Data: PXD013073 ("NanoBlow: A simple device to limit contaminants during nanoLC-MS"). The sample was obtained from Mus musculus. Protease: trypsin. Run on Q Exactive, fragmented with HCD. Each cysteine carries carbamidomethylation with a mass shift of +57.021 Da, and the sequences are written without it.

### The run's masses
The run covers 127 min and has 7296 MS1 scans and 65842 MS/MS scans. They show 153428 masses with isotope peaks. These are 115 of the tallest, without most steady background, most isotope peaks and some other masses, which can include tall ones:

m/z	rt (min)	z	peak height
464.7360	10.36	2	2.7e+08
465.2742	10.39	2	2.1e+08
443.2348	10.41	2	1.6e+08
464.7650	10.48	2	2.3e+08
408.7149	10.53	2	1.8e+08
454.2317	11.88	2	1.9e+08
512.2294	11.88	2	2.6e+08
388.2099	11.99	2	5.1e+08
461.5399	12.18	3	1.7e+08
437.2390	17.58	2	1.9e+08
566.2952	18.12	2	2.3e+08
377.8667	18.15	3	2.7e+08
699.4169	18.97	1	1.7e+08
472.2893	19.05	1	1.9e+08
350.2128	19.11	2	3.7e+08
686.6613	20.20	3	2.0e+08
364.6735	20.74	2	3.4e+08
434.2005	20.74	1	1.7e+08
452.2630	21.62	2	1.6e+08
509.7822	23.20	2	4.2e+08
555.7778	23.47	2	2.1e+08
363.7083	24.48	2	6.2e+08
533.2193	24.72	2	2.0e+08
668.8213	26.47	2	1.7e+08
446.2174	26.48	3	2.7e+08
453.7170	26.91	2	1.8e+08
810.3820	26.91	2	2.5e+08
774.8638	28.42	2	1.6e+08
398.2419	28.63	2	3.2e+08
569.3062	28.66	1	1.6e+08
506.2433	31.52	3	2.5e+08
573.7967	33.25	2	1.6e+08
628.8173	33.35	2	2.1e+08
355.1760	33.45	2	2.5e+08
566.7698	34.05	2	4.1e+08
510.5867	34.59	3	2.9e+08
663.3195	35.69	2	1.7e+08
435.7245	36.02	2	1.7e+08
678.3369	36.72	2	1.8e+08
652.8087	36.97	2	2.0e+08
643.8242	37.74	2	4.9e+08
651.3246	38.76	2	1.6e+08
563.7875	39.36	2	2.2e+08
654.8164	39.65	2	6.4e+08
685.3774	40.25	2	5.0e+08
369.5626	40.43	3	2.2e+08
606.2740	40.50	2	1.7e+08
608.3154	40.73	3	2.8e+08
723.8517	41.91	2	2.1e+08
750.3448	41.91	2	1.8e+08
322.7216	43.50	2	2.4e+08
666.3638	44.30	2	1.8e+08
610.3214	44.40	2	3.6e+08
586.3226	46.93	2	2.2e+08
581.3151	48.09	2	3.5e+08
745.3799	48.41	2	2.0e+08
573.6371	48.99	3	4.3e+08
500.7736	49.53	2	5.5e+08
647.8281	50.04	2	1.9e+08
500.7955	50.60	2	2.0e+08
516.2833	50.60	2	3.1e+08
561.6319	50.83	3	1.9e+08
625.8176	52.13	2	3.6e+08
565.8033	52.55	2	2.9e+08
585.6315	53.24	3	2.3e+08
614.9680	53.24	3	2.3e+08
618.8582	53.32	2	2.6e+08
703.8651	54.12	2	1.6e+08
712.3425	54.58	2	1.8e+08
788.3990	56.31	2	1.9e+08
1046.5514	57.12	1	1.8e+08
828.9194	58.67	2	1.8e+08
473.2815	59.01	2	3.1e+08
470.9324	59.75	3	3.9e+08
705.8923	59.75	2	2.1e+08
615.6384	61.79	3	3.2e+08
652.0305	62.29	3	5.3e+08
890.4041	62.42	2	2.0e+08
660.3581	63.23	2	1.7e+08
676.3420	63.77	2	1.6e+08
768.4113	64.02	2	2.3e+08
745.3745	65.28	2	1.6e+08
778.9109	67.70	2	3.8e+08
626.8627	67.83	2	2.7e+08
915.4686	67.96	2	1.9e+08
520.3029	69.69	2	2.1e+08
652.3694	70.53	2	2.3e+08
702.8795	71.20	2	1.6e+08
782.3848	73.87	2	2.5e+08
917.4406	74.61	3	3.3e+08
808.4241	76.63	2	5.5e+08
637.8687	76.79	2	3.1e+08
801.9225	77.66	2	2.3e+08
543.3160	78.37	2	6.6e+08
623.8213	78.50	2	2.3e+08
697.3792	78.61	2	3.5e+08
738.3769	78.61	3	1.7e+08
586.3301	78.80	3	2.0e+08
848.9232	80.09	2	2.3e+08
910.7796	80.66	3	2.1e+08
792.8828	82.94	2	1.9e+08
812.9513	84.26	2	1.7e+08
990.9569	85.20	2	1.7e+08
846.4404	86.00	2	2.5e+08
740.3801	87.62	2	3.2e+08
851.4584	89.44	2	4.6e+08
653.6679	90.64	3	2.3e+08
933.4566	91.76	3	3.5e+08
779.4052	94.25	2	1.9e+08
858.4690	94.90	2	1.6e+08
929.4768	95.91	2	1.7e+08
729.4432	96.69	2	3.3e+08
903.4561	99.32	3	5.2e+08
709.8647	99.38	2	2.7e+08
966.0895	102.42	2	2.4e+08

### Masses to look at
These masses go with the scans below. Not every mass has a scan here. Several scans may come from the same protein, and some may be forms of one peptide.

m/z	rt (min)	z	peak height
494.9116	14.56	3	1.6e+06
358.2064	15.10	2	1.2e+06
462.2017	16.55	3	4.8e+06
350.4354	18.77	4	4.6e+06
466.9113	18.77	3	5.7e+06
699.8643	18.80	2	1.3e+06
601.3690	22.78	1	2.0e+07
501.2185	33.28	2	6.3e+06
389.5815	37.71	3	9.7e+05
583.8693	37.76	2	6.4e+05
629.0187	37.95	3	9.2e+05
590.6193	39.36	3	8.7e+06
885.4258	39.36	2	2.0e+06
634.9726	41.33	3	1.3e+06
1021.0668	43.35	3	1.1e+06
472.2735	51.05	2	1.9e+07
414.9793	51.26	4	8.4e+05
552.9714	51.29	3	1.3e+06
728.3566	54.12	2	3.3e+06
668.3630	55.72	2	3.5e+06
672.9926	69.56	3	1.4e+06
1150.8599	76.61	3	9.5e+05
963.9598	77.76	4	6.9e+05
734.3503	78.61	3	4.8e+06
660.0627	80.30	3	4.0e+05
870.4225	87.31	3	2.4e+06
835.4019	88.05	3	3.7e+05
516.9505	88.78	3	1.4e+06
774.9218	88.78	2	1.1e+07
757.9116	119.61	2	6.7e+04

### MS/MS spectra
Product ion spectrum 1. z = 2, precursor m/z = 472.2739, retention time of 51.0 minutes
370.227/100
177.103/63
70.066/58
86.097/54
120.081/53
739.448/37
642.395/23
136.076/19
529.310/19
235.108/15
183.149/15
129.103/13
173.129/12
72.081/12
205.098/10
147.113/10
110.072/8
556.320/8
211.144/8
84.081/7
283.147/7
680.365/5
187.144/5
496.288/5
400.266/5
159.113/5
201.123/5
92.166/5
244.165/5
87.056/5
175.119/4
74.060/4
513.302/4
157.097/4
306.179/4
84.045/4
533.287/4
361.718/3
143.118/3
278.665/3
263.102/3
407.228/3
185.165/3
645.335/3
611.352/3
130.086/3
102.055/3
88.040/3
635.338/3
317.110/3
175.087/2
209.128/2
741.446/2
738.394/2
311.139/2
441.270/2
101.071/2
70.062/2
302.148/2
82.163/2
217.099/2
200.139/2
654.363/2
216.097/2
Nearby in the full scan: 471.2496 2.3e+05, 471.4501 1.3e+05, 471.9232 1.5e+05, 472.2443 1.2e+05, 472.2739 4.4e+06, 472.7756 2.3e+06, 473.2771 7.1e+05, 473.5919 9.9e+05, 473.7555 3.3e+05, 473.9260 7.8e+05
Explained peaks: y_1 +K (147.11); y_2 +P (244.17); y_3 +R (400.27); y_4 +E (529.31); y_5 +L (642.40); y_6 +P (739.45); y_6^2 (370.23); b_2 +GF (205.10); b_3 +P (302.15); y_1-H2O (129.10); y_1-NH3 (130.09); y_6-NH3^2 (361.72); a_2 (177.10); internal PL-CO (183.15); internal PL (211.14); internal PLER (496.29); immonium P (70.07); immonium E-H2O (84.05); immonium K-NH3 (84.08); immonium L/I (86.10); immonium E (102.06); immonium F (120.08)
Best match: GFPLERPK
Chance of being right: 99%
Other contenders: none found
Source protein: Citrate synthase, mitochondrial (Cs, Q9CZU6)

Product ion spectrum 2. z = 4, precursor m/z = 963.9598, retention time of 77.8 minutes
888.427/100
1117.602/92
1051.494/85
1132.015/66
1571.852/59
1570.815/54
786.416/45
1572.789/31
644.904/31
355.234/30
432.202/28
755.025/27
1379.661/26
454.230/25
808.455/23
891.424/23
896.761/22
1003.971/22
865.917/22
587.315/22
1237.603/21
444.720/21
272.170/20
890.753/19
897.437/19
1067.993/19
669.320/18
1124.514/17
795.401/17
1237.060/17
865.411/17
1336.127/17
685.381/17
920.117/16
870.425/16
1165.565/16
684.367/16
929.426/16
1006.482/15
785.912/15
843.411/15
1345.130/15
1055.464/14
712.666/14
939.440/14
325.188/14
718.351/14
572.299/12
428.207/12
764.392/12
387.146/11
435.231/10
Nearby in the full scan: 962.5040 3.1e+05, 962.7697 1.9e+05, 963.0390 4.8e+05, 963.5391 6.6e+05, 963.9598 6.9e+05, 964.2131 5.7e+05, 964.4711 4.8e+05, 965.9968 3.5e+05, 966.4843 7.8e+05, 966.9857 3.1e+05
Explained peaks: y_8 (888.43); y_8^2 (444.72); y_9 +Y (1051.49); y_12 +NTI (1379.66); y_14^2 +PI (795.40); b_16^2 (865.41); b_18^3 +FE (669.32); b_19^2 +E (1067.99); b_22^2 +Q(deam)PI (1237.60); b_24^2 +NT (1345.13); y_8-H2O (870.43); y_14-NH3 (1572.79); y_14-H2O^2 (786.42); b_24-H2O^2 (1336.13); internal PIN (325.19); internal Q(deam)PIN (454.23); b_16^2 isotope (865.92)
Best match: RYGHGVSEEDKGFGPIFEEQ(deam)PINTIYPEESLEGK
Chance of being right: 15%
Other contenders: RYGHGVSEEDKGFGPIFEEQPINTIYPEESLEGK selected as M+1, 10%; RYGHGVSEEDKGFGPIFEEQPIN(deam)TIYPEESLEGK, 5%; R(cit)YGHGVSEEDKGFGPIFEEQPINTIYPEESLEGK, 5%
Source protein: Contactin-1 (Cntn1, P12960), if the peptide is right

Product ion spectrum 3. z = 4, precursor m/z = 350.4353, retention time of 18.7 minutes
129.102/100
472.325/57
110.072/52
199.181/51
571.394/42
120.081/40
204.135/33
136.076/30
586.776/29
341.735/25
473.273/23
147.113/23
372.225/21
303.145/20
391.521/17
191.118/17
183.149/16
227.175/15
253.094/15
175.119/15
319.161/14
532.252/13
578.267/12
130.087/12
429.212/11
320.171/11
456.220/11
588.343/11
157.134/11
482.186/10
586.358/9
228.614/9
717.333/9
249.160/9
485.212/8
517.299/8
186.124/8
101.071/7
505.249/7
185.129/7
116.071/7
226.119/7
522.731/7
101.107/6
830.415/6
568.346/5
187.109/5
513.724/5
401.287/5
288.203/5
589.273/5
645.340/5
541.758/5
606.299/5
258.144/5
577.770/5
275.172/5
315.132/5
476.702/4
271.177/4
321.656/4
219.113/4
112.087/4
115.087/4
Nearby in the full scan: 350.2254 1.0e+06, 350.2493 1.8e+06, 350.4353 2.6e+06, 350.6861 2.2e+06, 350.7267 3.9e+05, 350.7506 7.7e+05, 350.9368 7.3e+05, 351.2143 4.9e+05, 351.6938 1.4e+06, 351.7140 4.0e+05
Explained peaks: y_1 +K (147.11); y_2 +G (204.14); y_3 +D (319.16); y_4 +H (456.22); y_4^2 (228.61); y_9^2 (505.25); y_10^2 +Y (586.78); y_10^3 (391.52); y_11^3 +L (429.21); b_2 +IL (227.18); y_1-H2O (129.10); y_1-NH3 (130.09); y_2-H2O (186.12); y_2-NH3 (187.11); y_10-H2O^2 (577.77); y_10-NH3^2 (578.27); b_3-H2O (372.23); a_2 (199.18); internal YRPD (532.25); immonium Q (101.07); immonium K (101.11); immonium H (110.07); immonium R-NH3 (112.09); immonium Y (136.08)
Best match: ILYRPDGQHDGK
Chance of being right: 99%
Other contenders: none found
Source protein: Contactin-1 (Cntn1, P12960)

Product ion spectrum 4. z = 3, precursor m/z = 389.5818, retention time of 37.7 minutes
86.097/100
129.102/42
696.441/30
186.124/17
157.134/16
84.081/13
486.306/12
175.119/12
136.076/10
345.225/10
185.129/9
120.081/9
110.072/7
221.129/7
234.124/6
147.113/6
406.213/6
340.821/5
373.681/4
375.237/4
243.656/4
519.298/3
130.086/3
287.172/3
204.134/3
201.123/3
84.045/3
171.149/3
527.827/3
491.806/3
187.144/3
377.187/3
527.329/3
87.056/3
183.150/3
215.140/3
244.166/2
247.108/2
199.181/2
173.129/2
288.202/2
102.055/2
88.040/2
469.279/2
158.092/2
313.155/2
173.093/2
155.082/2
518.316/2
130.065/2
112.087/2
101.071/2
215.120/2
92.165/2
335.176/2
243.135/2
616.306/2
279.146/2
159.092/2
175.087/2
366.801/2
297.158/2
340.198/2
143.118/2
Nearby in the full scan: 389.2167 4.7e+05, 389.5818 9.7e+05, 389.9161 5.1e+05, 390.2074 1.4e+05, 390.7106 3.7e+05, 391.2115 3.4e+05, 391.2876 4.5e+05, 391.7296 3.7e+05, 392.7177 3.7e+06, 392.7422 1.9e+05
Explained peaks: y_1 +R (175.12); y_2 +I (288.20); y_4 +PT (486.31); y_4^2 (243.66); y_6 +PI (696.44); y_9^2 +TGK (491.81); y_10^2 +A (527.33); b_2 +IA (185.13); y_1-NH3 (158.09); y_3-H2O^2 (186.12); y_4-NH3 (469.28); y_10-H2O^2 (518.32); a_2 (157.13); internal AT-H2O (155.08); internal AT (173.09); internal TI-CO (187.14); internal TI (215.14); internal TGK (287.17); immonium K-NH3 (84.08); immonium L/I (86.10); immonium R-NH3 (112.09); y_10^2 isotope (527.83)
Best match: IATGKPIPTIR
Chance of being right: 99%
Other contenders: none found
Source protein: Contactin-1 (Cntn1, P12960)

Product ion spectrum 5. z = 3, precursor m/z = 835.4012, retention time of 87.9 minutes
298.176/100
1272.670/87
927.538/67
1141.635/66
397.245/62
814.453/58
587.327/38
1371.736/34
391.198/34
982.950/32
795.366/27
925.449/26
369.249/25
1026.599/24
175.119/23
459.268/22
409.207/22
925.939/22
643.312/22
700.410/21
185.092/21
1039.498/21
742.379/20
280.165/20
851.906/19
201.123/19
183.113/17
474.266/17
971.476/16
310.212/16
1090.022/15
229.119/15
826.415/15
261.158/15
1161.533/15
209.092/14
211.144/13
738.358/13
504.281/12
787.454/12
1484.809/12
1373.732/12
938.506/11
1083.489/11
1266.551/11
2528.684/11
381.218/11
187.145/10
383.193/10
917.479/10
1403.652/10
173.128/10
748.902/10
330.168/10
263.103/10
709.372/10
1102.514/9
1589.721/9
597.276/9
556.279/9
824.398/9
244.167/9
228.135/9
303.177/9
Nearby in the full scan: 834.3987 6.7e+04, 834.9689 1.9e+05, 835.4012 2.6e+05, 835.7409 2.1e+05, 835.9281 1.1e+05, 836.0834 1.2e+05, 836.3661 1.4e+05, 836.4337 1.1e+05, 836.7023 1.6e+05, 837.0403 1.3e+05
Explained peaks: y_1 +R (175.12); y_7 (917.48); y_9 +ED (1161.53); y_11 +EL (1403.65); y_13 +DA (1589.72); y_13^2 (795.37); y_14^2 +L (851.91); y_15^2 +F (925.45); y_16^2 +D (982.95); y_17^2 +L (1039.50); y_18^2 +T (1090.02); b_2-H2O (209.09); b_4-H2O (409.21); a_3 (298.18); internal TLD (330.17)
Best match: EPVTLDFLDAELEDENKEEIR
Chance of being right: 90%
Other contenders: none found
Source protein: Voltage-dependent calcium channel subunit alpha-2/delta-2 (Cacna2d2, Q6PHS9)
Another precursor seems to contribute: SPLVMDVLNIQGVQR (2+), giving b_2 (185.09); y_2 (303.18); b_4 (397.25); y_4 (459.27); y_5 (587.33); b_6 (643.31); y_6 (700.41); b_7 (742.38); y_7 (814.45); y_8 (927.54); y_9 (1026.60); y_10 (1141.64); y_11 (1272.67); y_12 (1371.74)

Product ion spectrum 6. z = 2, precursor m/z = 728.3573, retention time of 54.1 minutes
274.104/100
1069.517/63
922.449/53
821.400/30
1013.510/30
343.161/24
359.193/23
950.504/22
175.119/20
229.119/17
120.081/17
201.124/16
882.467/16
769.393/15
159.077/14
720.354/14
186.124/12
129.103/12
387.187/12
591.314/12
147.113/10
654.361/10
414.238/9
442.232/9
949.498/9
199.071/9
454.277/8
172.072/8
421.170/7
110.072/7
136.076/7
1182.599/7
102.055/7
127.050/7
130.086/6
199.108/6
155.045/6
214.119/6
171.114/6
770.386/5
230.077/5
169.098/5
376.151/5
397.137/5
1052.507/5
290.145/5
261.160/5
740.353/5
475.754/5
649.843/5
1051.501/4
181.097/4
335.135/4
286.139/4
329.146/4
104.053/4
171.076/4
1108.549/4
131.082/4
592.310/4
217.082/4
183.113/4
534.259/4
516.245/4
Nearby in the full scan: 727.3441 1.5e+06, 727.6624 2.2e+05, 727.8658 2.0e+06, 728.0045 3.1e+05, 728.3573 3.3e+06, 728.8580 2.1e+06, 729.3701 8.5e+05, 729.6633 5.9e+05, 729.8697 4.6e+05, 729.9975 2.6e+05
Explained peaks: y_1 +R (175.12); y_2 +D (290.15); y_5 +TSI (591.31); y_6 +E (720.35); y_7 +T (821.40); y_8 +T (922.45); y_9 +F (1069.52); y_10 +I (1182.60); b_2 +TG (159.08); b_3 +D (274.10); b_4 +I (387.19); b_5 +F (534.26); y_9-H2O (1051.50); b_5-H2O (516.25); a_2 (131.08); a_4 (359.19); internal SI-H2O (183.11); internal SI (201.12); internal DI (229.12); internal IF (261.16); internal GDI (286.14); immonium E (102.06); immonium F (120.08); y_9-H2O isotope (1052.51)
Best match: TGDIFTTETSIDR
Chance of being right: 99%
Other contenders: none found
Source protein: Protocadherin 1 (Pcdh1, Q8CFX3)

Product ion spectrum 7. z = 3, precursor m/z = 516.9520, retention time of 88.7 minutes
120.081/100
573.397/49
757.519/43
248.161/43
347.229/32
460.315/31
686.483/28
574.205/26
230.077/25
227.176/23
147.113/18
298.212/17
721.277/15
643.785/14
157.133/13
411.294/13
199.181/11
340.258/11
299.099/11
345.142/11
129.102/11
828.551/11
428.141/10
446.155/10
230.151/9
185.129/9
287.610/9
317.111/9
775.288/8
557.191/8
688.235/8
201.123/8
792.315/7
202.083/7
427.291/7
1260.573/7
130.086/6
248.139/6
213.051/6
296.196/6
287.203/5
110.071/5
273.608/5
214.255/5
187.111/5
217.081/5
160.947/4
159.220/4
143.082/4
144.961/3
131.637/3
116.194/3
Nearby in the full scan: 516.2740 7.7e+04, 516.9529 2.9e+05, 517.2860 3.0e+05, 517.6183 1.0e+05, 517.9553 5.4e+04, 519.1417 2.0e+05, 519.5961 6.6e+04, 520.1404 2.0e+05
Explained peaks: y_1 +K (147.11); y_2 +T (248.16); y_3 +V (347.23); y_4 +L (460.32); y_5 +L (573.40); y_5^2 (287.20); y_6 +L (686.48); y_7 +A (757.52); y_8 +A (828.55); b_2 +ND (230.08); b_3 +S (317.11); b_4 +E (446.16); b_5 +Q (574.21); b_6 +F (721.28); b_7 +A (792.32); y_1-H2O (129.10); y_1-NH3 (130.09); y_2-H2O (230.15); b_2-NH3 (213.05); b_3-H2O (299.10); b_4-H2O (428.14); b_5-NH3 (557.19); b_7-NH3 (775.29); a_2 (202.08); internal AA (143.08); internal AL-CO (157.13); internal AL (185.13); internal LL-CO (199.18); internal VT (201.12); internal SE (217.08); internal LL (227.18); internal ALL (298.21); internal LLL (340.26); internal SEQ (345.14); internal ALLL (411.29); internal LLVT (427.29); immonium F (120.08)
Best match: NDSEQFAALLLVTK
Chance of being right: 99%
Other contenders: none found
Source protein: Neurochondrin (Ncdn, Q9Z0E0)

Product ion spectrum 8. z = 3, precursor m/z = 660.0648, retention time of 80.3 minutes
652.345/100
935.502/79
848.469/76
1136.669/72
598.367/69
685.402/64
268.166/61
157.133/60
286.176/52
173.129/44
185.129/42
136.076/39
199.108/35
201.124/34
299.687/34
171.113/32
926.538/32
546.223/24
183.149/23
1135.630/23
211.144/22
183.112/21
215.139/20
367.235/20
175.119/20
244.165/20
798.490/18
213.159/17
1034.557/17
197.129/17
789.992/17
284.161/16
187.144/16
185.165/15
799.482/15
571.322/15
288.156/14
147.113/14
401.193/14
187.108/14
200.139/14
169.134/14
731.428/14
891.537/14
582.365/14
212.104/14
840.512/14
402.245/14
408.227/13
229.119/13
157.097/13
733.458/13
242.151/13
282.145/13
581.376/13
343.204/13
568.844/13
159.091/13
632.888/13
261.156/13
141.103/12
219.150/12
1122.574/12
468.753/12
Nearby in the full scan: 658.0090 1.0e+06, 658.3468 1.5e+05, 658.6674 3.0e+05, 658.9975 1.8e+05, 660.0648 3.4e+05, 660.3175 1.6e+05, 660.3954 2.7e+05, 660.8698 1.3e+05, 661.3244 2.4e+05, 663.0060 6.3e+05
Explained peaks: y_1 +R (175.12); y_3 +LN (402.25); y_5 +PV (598.37); y_5^2 (299.69); y_6 +S (685.40); y_6^2 (343.20); y_7 +I (798.49); y_9 +GA (926.54); y_11 +PL (1136.67); y_11^2 (568.84); y_12^2 +K (632.89); b_2 +TP (199.11); b_3-H2O (282.15); a_2 (171.11); internal LGA (242.15); internal PLG (268.17); internal SPV (284.16)
Best match: TPTTLSIKPLGAISPVLNR
Chance of being right: 99%
Other contenders: none found
Source protein: PDZ domain-containing protein 8 (Pdzd8, B9EJ80)

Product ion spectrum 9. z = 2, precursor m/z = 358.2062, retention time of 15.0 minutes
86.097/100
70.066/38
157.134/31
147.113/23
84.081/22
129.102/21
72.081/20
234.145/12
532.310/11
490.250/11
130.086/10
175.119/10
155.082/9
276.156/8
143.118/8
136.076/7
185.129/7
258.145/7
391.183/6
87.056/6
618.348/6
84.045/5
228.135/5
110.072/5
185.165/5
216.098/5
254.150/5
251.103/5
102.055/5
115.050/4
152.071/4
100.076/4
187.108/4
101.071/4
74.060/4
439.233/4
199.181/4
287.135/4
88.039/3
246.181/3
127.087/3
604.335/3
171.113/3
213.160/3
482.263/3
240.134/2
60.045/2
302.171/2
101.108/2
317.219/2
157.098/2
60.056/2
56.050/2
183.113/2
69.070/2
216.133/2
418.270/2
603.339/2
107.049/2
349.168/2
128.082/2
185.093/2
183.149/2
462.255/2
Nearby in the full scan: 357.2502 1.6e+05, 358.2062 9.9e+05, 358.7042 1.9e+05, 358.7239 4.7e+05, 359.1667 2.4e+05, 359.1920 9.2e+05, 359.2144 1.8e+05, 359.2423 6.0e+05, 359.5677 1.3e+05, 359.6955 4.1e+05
Explained peaks: y_1 +K (147.11); y_2 +S (234.15); y_3 +D (349.17); y_4 +I (462.26); y_6 +GV (618.35); b_2 +PG (155.08); b_3 +V (254.15); b_5 +ID (482.26); y_1-H2O (129.10); y_1-NH3 (130.09); y_2-H2O (216.13); a_2 (127.09); internal GV (157.10); internal VI-CO (185.17); internal VI (213.16); immonium S (60.05); immonium P (70.07); immonium V (72.08); immonium K-NH3 (84.08); immonium L/I (86.10); immonium D (88.04); immonium K (101.11)
Best match: PGVIDSK
Chance of being right: 99%
Other contenders: none found
Source protein: Disks large homolog 2 (Dlg2, Q91XM9)

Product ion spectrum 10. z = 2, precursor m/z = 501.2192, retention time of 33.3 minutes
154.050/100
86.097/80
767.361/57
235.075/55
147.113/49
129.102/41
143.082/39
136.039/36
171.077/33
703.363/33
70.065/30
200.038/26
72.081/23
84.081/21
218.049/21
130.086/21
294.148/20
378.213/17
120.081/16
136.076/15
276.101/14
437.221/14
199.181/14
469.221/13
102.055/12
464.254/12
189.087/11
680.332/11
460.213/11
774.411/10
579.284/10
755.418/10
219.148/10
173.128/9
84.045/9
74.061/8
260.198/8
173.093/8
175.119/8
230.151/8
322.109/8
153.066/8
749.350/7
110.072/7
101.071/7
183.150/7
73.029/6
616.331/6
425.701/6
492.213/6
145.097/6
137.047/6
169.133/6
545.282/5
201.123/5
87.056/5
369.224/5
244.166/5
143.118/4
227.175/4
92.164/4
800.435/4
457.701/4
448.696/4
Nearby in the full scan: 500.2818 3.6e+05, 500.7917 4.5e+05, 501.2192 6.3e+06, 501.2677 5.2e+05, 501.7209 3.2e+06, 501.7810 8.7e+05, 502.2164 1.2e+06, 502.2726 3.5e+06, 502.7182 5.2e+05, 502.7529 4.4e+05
Explained peaks: y_1 +K (147.11); y_2 +M(ox) (294.15); y_4 +GL (464.25); y_5 +D (579.28); y_6 +T (680.33); y_7 +S (767.36); y_8^2 +M(ox) (457.70); b_2 +SM(ox) (235.08); b_3 +S (322.11); y_1-H2O (129.10); y_1-NH3 (130.09); y_2-CH4SO (230.15); y_6-CH4SO (616.33); y_7-CH4SO (703.36); y_7-H2O (749.35); y_8-CH4SO^2 (425.70); y_8-H2O^2 (448.70); b_2-CH4SO (171.08); precursor-CH4SO^2 (469.22); precursor-H2O^2 (492.21); immonium T (74.06); immonium K-NH3 (84.08); immonium L/I (86.10)
Best match: SM(ox)STDGLM(ox)K
Chance of being right: 99%
Other contenders: none found
Source protein: Citrate synthase, mitochondrial (Cs, Q9CZU6)

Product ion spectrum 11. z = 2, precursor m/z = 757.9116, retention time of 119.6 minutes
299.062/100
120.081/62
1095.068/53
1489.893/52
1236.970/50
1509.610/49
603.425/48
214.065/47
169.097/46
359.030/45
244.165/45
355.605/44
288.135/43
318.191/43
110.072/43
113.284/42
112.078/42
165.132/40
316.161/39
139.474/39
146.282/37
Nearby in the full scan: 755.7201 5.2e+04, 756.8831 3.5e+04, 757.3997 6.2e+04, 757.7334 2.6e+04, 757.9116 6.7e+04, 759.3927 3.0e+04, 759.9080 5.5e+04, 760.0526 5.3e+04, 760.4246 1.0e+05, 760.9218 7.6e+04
Explained peaks: no assignments
Best match: unassigned

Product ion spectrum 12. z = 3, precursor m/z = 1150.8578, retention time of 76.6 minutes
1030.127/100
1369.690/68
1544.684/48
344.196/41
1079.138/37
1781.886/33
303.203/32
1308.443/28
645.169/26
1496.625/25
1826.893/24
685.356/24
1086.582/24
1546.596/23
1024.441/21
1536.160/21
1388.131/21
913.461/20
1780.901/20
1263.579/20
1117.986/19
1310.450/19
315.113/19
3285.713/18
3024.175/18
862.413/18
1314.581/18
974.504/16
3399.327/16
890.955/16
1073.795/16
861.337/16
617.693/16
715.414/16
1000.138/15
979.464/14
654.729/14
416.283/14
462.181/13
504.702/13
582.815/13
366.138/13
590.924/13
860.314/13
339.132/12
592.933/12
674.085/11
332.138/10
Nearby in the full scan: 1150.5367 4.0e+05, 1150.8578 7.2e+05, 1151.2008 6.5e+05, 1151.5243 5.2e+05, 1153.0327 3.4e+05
Explained peaks: y_3 +GVK (303.20); y_4 +I (416.28); y_7 +NNA (715.41); y_10 +LEE (1086.58); y_13 +PGE (1369.69); y_13^2 (685.36); y_17 (1780.90); y_17^2 (890.96); y_23^2 (1263.58); y_28^2 (1544.68); y_28^3 (1030.13); b_20^2 (1117.99); y_28-NH3^2 (1536.16); b_3-H2O (344.20); internal PGC (315.11); internal FPGC (462.18)
Best match: ITFPGCFTNSCCSHPLSNPGELEENNAIGVK selected as M+1
Chance of being right: 60%
Other contenders: ITFPGCFTN(deam)SCCSHPLSNPGELEENNAIGVK, 25%
Source protein: Isopentenyl-diphosphate Delta-isomerase 1 (Idi1, P58044), if the peptide is right

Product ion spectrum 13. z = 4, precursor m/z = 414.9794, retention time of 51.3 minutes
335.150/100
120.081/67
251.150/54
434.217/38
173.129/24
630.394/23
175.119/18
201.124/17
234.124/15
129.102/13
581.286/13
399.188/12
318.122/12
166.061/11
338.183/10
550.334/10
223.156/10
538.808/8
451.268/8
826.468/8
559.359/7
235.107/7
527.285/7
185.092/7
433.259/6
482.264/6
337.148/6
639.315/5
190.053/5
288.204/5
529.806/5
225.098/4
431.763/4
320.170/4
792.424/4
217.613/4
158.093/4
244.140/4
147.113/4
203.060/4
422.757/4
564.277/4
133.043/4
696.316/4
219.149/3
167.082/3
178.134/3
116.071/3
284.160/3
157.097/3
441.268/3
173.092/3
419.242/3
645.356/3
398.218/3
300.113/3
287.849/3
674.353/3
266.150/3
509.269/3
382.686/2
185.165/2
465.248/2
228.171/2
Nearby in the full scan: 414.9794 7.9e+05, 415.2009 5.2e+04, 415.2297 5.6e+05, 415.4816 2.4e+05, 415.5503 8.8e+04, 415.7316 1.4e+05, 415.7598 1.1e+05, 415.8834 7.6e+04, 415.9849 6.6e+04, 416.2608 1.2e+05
Explained peaks: y_1 +R (175.12); y_2 +C (335.15); y_3 +V (434.22); y_3^2 (217.61); y_4 +F (581.29); y_5 +D (696.32); b_2 +LH (251.15); b_3 +S (338.18); b_4 +L (451.27); b_5 +V (550.33); b_8^2 +KPS (431.76); b_10^2 +VD (538.81); y_1-NH3 (158.09); y_2-NH3 (318.12); b_3-H2O (320.17); b_4-H2O (433.26); b_8-H2O^2 (422.76); b_10-H2O^2 (529.81); a_2 (223.16); internal PS-CO (157.10); internal PS-H2O (167.08); internal SL-CO (173.13); internal PS (185.09); internal SL (201.12); internal HS (225.10); internal VK (228.17); internal PSV-H2O (266.15); internal PSV (284.16); internal PSVD (399.19); immonium F (120.08); immonium C(cam) (133.04)
Best match: LHSLVKPSVDFVCR
Chance of being right: 99%
Other contenders: none found
Source protein: Glutathione S-transferase LANCL1 (Lancl1, O89112)

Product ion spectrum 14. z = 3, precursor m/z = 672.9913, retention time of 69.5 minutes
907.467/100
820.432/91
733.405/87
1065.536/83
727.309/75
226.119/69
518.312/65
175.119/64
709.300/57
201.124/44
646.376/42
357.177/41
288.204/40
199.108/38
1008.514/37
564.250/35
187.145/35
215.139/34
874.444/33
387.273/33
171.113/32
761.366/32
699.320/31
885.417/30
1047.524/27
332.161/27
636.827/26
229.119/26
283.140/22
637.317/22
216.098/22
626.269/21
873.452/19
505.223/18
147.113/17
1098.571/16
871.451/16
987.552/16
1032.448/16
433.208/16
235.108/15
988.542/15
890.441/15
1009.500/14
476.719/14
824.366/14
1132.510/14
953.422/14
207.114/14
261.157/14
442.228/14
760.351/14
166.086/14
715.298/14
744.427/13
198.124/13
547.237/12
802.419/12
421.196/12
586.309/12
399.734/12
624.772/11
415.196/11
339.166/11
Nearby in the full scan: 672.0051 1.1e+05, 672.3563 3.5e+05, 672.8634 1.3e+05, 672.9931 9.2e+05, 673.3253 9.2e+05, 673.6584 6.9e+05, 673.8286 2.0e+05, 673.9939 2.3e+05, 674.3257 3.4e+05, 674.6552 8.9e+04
Explained peaks: y_1 +R (175.12); y_2 +L (288.20); y_3 +V (387.27); y_4 +M (518.31); y_5 +Q (646.38); y_6 +S (733.41); y_7 +S (820.43); y_8 +S (907.47); y_9 +T (1008.51); y_10 +G (1065.54); b_2 +TP (199.11); b_4 +SF (433.21); b_5 +M (564.25); b_6 +Y (727.31); b_7 +P (824.37); y_7-H2O (802.42); y_8-NH3 (890.44); y_10-H2O (1047.52); y_12-H2O^2 (636.83); y_12-NH3^2 (637.32); b_4-H2O (415.20); b_6-H2O (709.30); a_2 (171.11); a_6 (699.32); internal PQ-CO (198.12); internal SF-CO (207.11); internal SQ (216.10); internal PQ (226.12); internal SF (235.11); internal PQG (283.14); internal PSF (332.16); internal PSFMY (626.27)
Best match: TPSFMYPQGTSSSQMVLR
Chance of being right: 98%
Other contenders: none found
Source protein: Neurofascin (Nfasc, Q810U3)

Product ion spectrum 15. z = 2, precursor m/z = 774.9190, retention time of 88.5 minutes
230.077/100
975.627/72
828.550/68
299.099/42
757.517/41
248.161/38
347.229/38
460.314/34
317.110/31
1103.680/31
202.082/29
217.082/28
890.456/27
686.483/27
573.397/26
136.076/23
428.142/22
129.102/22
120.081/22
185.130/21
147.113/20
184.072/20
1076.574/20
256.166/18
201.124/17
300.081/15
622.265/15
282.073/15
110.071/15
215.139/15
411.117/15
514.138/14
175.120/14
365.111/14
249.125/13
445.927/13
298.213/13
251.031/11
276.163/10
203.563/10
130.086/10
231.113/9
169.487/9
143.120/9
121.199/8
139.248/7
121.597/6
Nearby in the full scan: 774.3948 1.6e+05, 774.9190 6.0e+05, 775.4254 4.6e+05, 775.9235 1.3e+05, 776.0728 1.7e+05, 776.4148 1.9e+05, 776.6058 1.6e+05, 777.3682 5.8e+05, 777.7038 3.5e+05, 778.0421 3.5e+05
Same neutral mass as scan 7, at another charge and at about the same time. The peaks in common include that scan's y_1, y_2, y_3, y_4, y_5, y_6, y_7 and y_8.
Explained peaks: y_1 +K (147.11); y_2 +T (248.16); y_3 +V (347.23); y_4 +L (460.31); y_5 +L (573.40); y_6 +L (686.48); y_7 +A (757.52); y_8 +A (828.55); y_9 +F (975.63); y_10 +Q (1103.68); b_2 +ND (230.08); b_3 +S (317.11); y_1-H2O (129.10); y_1-NH3 (130.09); b_3-H2O (299.10); b_3-NH3 (300.08); b_4-H2O (428.14); a_2 (202.08); internal AL (185.13); internal VT (201.12); internal SE (217.08); internal AAL (256.17); internal ALL (298.21); immonium F (120.08)
Best match: NDSEQFAALLLVTK
Chance of being right: 99%
Other contenders: none found
Source protein: Neurochondrin (Ncdn, Q9Z0E0)

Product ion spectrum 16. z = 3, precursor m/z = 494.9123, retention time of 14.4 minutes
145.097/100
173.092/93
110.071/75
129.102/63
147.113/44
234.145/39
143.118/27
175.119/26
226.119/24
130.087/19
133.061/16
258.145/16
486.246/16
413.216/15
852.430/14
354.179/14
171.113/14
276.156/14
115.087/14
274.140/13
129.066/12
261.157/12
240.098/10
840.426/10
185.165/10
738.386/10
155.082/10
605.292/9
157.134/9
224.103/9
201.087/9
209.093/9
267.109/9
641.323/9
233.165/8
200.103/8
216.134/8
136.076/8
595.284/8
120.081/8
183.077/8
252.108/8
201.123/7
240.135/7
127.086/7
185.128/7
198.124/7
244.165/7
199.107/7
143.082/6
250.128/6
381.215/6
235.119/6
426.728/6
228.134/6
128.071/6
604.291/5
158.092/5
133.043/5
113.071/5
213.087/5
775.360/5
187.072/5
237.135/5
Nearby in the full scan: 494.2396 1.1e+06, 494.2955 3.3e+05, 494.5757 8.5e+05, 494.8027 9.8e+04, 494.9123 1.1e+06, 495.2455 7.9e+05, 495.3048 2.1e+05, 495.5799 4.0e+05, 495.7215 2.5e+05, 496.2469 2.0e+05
Explained peaks: y_1 +K (147.11); y_2 +E (276.16); y_3 +H (413.22); y_5 +EV (641.32); y_7 +AQ (840.43); y_10^2 +P(ox)QQ (605.29); b_2 +TA (173.09); b_3 +T (274.14); b_11^2 (604.29); y_1-H2O (129.10); y_1-NH3 (130.09); y_2-H2O (258.15); b_2-H2O (155.08); b_11-H2O^2 (595.28); a_2 (145.10); internal QA (200.10); internal VH (237.14); internal HE (267.11); immonium H (110.07)
Best match: TATP(ox)QQAQEVHEK
Chance of being right: 70%
Other contenders: none found
Source protein: Triosephosphate isomerase (Tpi1, P17751), if the peptide is right

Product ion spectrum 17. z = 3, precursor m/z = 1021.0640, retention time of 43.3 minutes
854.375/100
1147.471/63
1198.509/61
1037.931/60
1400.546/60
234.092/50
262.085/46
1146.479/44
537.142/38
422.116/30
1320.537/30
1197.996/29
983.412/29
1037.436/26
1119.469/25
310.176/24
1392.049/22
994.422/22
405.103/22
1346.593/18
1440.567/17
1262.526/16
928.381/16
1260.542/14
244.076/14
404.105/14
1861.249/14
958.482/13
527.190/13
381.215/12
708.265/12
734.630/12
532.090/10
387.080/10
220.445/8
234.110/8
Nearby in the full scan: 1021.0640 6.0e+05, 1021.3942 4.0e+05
Explained peaks: y_2 +YK (310.18); y_3 +A (381.22); y_7 (854.38); y_8 +E (983.41); y_9 +Y (1146.48); y_11 +SI (1346.59); y_17^2 (994.42); y_18^2 +S (1037.93); y_19^2 +Y (1119.47); y_21^2 +TG (1198.51); y_23^2 +DE (1320.54); y_24^2 +C (1400.55); b_2 +CT (262.09); b_3 +C (422.12); b_4 +D (537.14); y_24-NH3^2 (1392.05); b_2-H2O (244.08); b_3-H2O (404.11); a_2 (234.09); internal PSCEAY (708.27)
Best match: CTCDETGYSGATCHN(deam)SIYEPSCEAYK
Chance of being right: 75%
Other contenders: CTCDETGYSGATCHNSIYEPSCEAYK selected as M+1, 15%
Source protein: Contactin-associated protein-like 2 (Cntnap2, Q9CPW0)

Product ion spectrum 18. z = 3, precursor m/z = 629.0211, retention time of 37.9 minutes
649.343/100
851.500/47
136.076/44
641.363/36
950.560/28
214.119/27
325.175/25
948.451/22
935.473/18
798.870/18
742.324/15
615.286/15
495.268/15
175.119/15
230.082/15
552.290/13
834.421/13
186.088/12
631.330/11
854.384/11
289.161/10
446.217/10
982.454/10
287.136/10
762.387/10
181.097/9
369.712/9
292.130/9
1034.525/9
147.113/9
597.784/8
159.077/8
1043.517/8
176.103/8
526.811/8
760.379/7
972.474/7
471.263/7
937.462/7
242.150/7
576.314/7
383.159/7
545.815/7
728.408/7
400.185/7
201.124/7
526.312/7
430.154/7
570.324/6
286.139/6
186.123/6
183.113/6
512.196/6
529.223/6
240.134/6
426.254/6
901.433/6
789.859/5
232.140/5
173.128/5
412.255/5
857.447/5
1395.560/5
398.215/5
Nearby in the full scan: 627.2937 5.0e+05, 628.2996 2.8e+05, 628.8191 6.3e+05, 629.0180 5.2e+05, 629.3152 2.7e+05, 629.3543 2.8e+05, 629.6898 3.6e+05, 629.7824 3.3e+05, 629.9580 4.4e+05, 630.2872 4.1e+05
Explained peaks: y_1 +K (147.11); y_4 +GHG (398.22); y_5 +P (495.27); y_6 +G (552.29); y_7 +P (649.34); y_7^2 (325.18); y_9 +GQ (834.42); y_10 +T (935.47); b_6 (570.32); b_7 +A (641.36); b_8^2 +P (369.71); b_9 +L (851.50); b_9^2 (426.25); b_10 +V (950.56); b_11^2 +T (526.31); y_2-H2O (186.12); y_8-NH3 (760.38); b_2-NH3 (183.11); b_3-NH3 (240.13); b_12-H2O^2 (545.82); internal TG (159.08); internal VT-CO (173.13); internal GQ (186.09); internal VT (201.12); internal AGL (242.15); internal TGQ (287.14); internal PGPGH (446.22); b_11^2 isotope (526.81)
Best match: KAGLAEAPLVTGQPGPGHGK
Chance of being right: 99%
Other contenders: none found
Source protein: Phosphatidylinositol 4-phosphate 5-kinase type-1 gamma (Pip5k1c, O70161)

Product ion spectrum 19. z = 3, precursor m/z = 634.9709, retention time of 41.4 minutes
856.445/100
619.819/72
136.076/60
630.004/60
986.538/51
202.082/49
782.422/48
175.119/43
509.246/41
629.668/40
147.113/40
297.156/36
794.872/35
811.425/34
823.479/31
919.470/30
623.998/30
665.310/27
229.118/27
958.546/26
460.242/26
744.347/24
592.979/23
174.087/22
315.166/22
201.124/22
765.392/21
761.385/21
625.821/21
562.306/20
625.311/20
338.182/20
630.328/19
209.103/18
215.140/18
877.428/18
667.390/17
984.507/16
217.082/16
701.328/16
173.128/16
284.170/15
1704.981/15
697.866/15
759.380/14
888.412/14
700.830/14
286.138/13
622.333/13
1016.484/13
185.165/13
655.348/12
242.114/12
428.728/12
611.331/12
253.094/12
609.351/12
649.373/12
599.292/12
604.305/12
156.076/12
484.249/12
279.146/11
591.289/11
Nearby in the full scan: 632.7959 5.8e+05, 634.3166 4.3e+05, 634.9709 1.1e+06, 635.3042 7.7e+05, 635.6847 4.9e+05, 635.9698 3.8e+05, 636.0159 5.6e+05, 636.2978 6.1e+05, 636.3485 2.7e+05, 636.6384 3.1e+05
Explained peaks: y_1 +R (175.12); y_2 +Y (338.18); y_4 +GN (509.25); y_5 +I (622.33); y_6 +H (759.38); y_7 +P (856.45); y_7^2 (428.73); y_8 +Q (984.51); y_11^2 +TDE (665.31); y_12^2 +A (700.83); y_13^2 +S (744.35); y_14^2 +T (794.87); b_2 +NS (202.08); b_3 +I (315.17); b_3-H2O (297.16); a_2 (174.09); immonium Y (136.08); y_12^2 isotope (701.33)
Best match: NSITSATDEQPHIGNYR
Chance of being right: 99%
Other contenders: none found
Source protein: Serine/threonine-protein kinase MARK1 (Mark1, Q8VHJ5)
Another precursor seems to contribute: GNRPAILTYHDVGLNHK (3+), giving y_1 (147.11); y_2 (284.17); b_6 (609.35); y_6 (667.39); b_8 (823.48); y_8 (919.47); b_9 (986.54)

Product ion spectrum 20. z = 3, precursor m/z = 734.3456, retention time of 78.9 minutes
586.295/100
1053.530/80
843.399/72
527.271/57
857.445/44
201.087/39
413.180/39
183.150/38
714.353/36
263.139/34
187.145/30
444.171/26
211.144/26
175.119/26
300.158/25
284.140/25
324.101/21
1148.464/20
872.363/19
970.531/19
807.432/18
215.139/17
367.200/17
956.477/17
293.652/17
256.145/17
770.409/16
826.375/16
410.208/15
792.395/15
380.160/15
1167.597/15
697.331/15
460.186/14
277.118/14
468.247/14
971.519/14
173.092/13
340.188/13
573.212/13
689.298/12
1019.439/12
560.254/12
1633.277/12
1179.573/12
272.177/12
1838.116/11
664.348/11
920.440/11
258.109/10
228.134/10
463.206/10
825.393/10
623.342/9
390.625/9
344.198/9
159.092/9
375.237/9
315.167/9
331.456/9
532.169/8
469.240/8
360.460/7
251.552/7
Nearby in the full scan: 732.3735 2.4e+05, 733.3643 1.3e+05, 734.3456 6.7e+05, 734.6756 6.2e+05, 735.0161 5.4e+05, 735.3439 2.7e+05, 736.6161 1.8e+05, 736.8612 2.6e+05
Explained peaks: y_1 +R (175.12); y_5 (586.30); y_5^2 (293.65); y_6 +Q (714.35); y_7 +E (843.40); y_8 +L (956.48); y_9 +P (1053.53); y_9^2 (527.27); b_2 +AE (201.09); b_3 +V (300.16); b_4 +C (460.19); b_7 +PWE (872.36); b_8 +F (1019.44); b_9 +E (1148.46); y_6-NH3 (697.33); y_7-H2O (825.39); y_7-NH3 (826.38); a_2 (173.09); internal PL-CO (183.15); internal PL (211.14); internal PW-CO (256.15); internal EQ (258.11); internal EF (277.12); internal PW (284.14); internal EPL (340.19); internal PWE (413.18); internal CPW (444.17); internal PLEQ (468.25); internal PWEF (560.25); internal CPWE (573.21); internal PWEFE (689.30); immonium W (159.09)
Best match: AEVCPWEFEPLEQPNAER
Chance of being right: 99%
Other contenders: none found
Source protein: Metabotropic glycine receptor (Gpr158, Q8C419)

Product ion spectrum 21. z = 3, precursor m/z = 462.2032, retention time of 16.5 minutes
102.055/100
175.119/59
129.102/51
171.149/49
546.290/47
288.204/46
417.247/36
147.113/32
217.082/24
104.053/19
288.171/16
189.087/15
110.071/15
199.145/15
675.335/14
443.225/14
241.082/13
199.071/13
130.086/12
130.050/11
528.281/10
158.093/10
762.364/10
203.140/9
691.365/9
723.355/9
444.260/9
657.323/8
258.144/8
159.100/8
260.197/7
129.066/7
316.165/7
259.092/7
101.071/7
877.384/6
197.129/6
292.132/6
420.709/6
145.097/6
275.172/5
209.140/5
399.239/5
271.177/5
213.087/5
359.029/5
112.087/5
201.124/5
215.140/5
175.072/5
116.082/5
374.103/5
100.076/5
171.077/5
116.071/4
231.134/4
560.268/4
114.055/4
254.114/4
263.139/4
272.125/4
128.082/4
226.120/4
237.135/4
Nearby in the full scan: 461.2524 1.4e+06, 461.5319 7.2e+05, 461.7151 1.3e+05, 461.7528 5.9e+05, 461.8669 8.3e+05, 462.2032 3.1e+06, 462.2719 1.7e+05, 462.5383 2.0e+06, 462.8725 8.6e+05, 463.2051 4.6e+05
Explained peaks: y_1 +R (175.12); y_2 +L (288.20); y_1-NH3 (158.09); y_2-NH3 (271.18); b_3-H2O (272.13); immonium M (104.05); immonium R-NH3 (112.09)
Best match: TTSSM(ox)DPNDMLR selected as M+1
Chance of being right: 25%
Other contenders: TTSSMDPNDM(ox)LR selected as M+1, 15%
Source protein: Serine/threonine-protein kinase MARK1 (Mark1, Q8VHJ5), if the peptide is right

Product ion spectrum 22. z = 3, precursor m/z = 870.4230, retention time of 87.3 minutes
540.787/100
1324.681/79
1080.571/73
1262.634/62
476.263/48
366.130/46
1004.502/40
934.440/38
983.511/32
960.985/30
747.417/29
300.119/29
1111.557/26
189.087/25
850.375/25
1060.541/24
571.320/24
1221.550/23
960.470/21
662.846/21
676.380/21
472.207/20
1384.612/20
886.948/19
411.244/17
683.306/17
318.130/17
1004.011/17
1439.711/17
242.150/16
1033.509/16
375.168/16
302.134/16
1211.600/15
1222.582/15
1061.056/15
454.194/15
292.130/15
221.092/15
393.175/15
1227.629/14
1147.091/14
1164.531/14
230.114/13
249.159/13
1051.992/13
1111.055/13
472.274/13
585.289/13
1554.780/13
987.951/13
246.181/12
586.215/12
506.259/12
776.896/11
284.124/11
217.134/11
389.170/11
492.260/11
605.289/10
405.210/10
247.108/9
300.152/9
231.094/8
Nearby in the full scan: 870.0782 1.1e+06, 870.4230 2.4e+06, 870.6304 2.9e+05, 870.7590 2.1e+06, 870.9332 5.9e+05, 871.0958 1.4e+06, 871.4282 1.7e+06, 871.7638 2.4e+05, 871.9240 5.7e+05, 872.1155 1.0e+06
Explained peaks: y_2 +VK (246.18); y_4 +PE (472.27); y_8 (983.51); y_8^2 (492.26); y_9 +P (1080.57); y_9^2 (540.79); y_10 +F (1227.63); y_11 +P (1324.68); y_11^2 (662.85); y_12 +D (1439.71); y_13^2 +L (776.90); y_15^2 +GY (886.95); y_16^2 +F (960.47); y_17^2 +S (1004.01); y_18^2 +L (1060.54); y_19^2 +T (1111.06); b_2 +ST (189.09); b_3 +E (318.13); b_4 +A (389.17); b_3-H2O (300.12); b_5-H2O (472.21); b_6-H2O (585.29); internal GY (221.09); internal TEA-H2O (284.12); internal SFG (292.13); internal TEA (302.13); internal LSFG (405.21); y_19^2 isotope (1111.56)
Best match: STEATLSFGYLDPFPPEERPEVK
Chance of being right: 90%
Other contenders: none found
Source protein: Contactin-1 (Cntn1, P12960)

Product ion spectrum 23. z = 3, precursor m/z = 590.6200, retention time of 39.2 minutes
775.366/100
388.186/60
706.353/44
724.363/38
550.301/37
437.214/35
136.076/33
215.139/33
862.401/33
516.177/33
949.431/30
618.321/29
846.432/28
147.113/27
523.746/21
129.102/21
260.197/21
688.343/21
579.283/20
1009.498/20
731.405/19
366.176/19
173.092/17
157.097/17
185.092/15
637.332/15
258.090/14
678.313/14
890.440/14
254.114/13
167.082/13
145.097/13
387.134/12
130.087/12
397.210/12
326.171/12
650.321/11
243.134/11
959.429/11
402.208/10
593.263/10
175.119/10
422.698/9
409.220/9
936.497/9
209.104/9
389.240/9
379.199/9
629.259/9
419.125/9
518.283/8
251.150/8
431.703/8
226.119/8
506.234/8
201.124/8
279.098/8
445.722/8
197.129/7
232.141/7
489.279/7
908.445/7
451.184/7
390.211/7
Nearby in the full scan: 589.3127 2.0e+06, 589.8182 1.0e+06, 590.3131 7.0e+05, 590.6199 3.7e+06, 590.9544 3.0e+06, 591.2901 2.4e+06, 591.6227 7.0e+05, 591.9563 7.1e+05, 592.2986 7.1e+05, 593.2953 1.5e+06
Explained peaks: y_1 +K (147.11); y_2 +I (260.20); y_3 +E (389.24); y_4 +E (518.28); y_5 +C (678.31); y_6 +P (775.37); y_6^2 (388.19); y_7 +S (862.40); y_7^2 (431.70); y_8 +S (949.43); y_9^2 +P (523.75); b_3 +LDH (366.18); b_4 +A (437.21); b_5 +L (550.30); b_6 +S (637.33); b_7 +S (724.36); b_9 +PS (908.45); y_1-H2O (129.10); y_1-NH3 (130.09); y_7-H2O^2 (422.70); b_7-H2O (706.35); b_8-H2O^2 (402.21); b_9-H2O (890.44); b_9-H2O^2 (445.72); a_2 (201.12); a_4 (409.22); internal SP-CO (157.10); internal SP-H2O (167.08); internal SP (185.09); internal HA (209.10); internal EI-CO (215.14); internal EI (243.13); internal PC (258.09); internal PCE (387.13); internal CEE (419.13); internal PCEE (516.18); internal PCEEI (629.26)
Best match: LDHALSSPSSPCEEIK
Chance of being right: 99%
Other contenders: none found
Source protein: Phytanoyl-CoA hydroxylase-interacting protein-like (Phyhipl, Q8BGT8)

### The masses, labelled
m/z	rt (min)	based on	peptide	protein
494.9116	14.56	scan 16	TATP(ox)QQAQEVHEK (uncertain)	Tpi1, if the peptide is right
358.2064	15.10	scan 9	PGVIDSK	Dlg2
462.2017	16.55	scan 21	TTSSM(ox)DPNDMLR selected as M+1 (only a guess)	Mark1, if the peptide is right
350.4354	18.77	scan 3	ILYRPDGQHDGK	Cntn1
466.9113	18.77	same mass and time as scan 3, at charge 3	ILYRPDGQHDGK	Cntn1
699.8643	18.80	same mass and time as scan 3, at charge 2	ILYRPDGQHDGK	Cntn1
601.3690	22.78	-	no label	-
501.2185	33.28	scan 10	SM(ox)STDGLM(ox)K	Cs
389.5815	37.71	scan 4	IATGKPIPTIR	Cntn1
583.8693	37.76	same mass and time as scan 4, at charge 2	IATGKPIPTIR	Cntn1
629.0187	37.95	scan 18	KAGLAEAPLVTGQPGPGHGK	Pip5k1c
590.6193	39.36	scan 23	LDHALSSPSSPCEEIK	Phyhipl
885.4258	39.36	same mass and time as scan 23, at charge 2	LDHALSSPSSPCEEIK	Phyhipl
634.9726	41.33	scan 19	NSITSATDEQPHIGNYR	Mark1
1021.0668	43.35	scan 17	CTCDETGYSGATCHN(deam)SIYEPSCEAYK (uncertain)	Cntnap2
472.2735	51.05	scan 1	GFPLERPK	Cs
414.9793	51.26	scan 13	LHSLVKPSVDFVCR	Lancl1
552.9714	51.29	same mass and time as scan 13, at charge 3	LHSLVKPSVDFVCR	Lancl1
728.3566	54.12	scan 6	TGDIFTTETSIDR	Pcdh1
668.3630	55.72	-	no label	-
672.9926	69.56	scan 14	TPSFMYPQGTSSSQMVLR	Nfasc
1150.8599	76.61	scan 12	ITFPGCFTNSCCSHPLSNPGELEENNAIGVK selected as M+1 (uncertain)	Idi1, if the peptide is right
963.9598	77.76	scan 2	RYGHGVSEEDKGFGPIFEEQ(deam)PINTIYPEESLEGK (only a guess)	Cntn1, if the peptide is right
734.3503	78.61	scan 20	AEVCPWEFEPLEQPNAER	Gpr158
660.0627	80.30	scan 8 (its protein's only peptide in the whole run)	TPTTLSIKPLGAISPVLNR	Pdzd8 (rests on one peptide)
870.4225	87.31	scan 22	STEATLSFGYLDPFPPEERPEVK	Cntn1
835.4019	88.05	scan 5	EPVTLDFLDAELEDENKEEIR	Cacna2d2
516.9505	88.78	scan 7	NDSEQFAALLLVTK	Ncdn
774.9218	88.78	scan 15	NDSEQFAALLLVTK	Ncdn
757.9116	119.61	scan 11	no label	-

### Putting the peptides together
- Scans 1 and 10: 2 peptides of Citrate synthase, mitochondrial (Cs, Q9CZU6). These scans cover residues 443-459 of its 464 residues.
- Scans 3, 4 and 22: 3 peptides of Contactin-1 (Cntn1, P12960). These scans cover residues 125-147, 353-363 and 944-955 of its 1020 residues. Scan 2 may belong here too.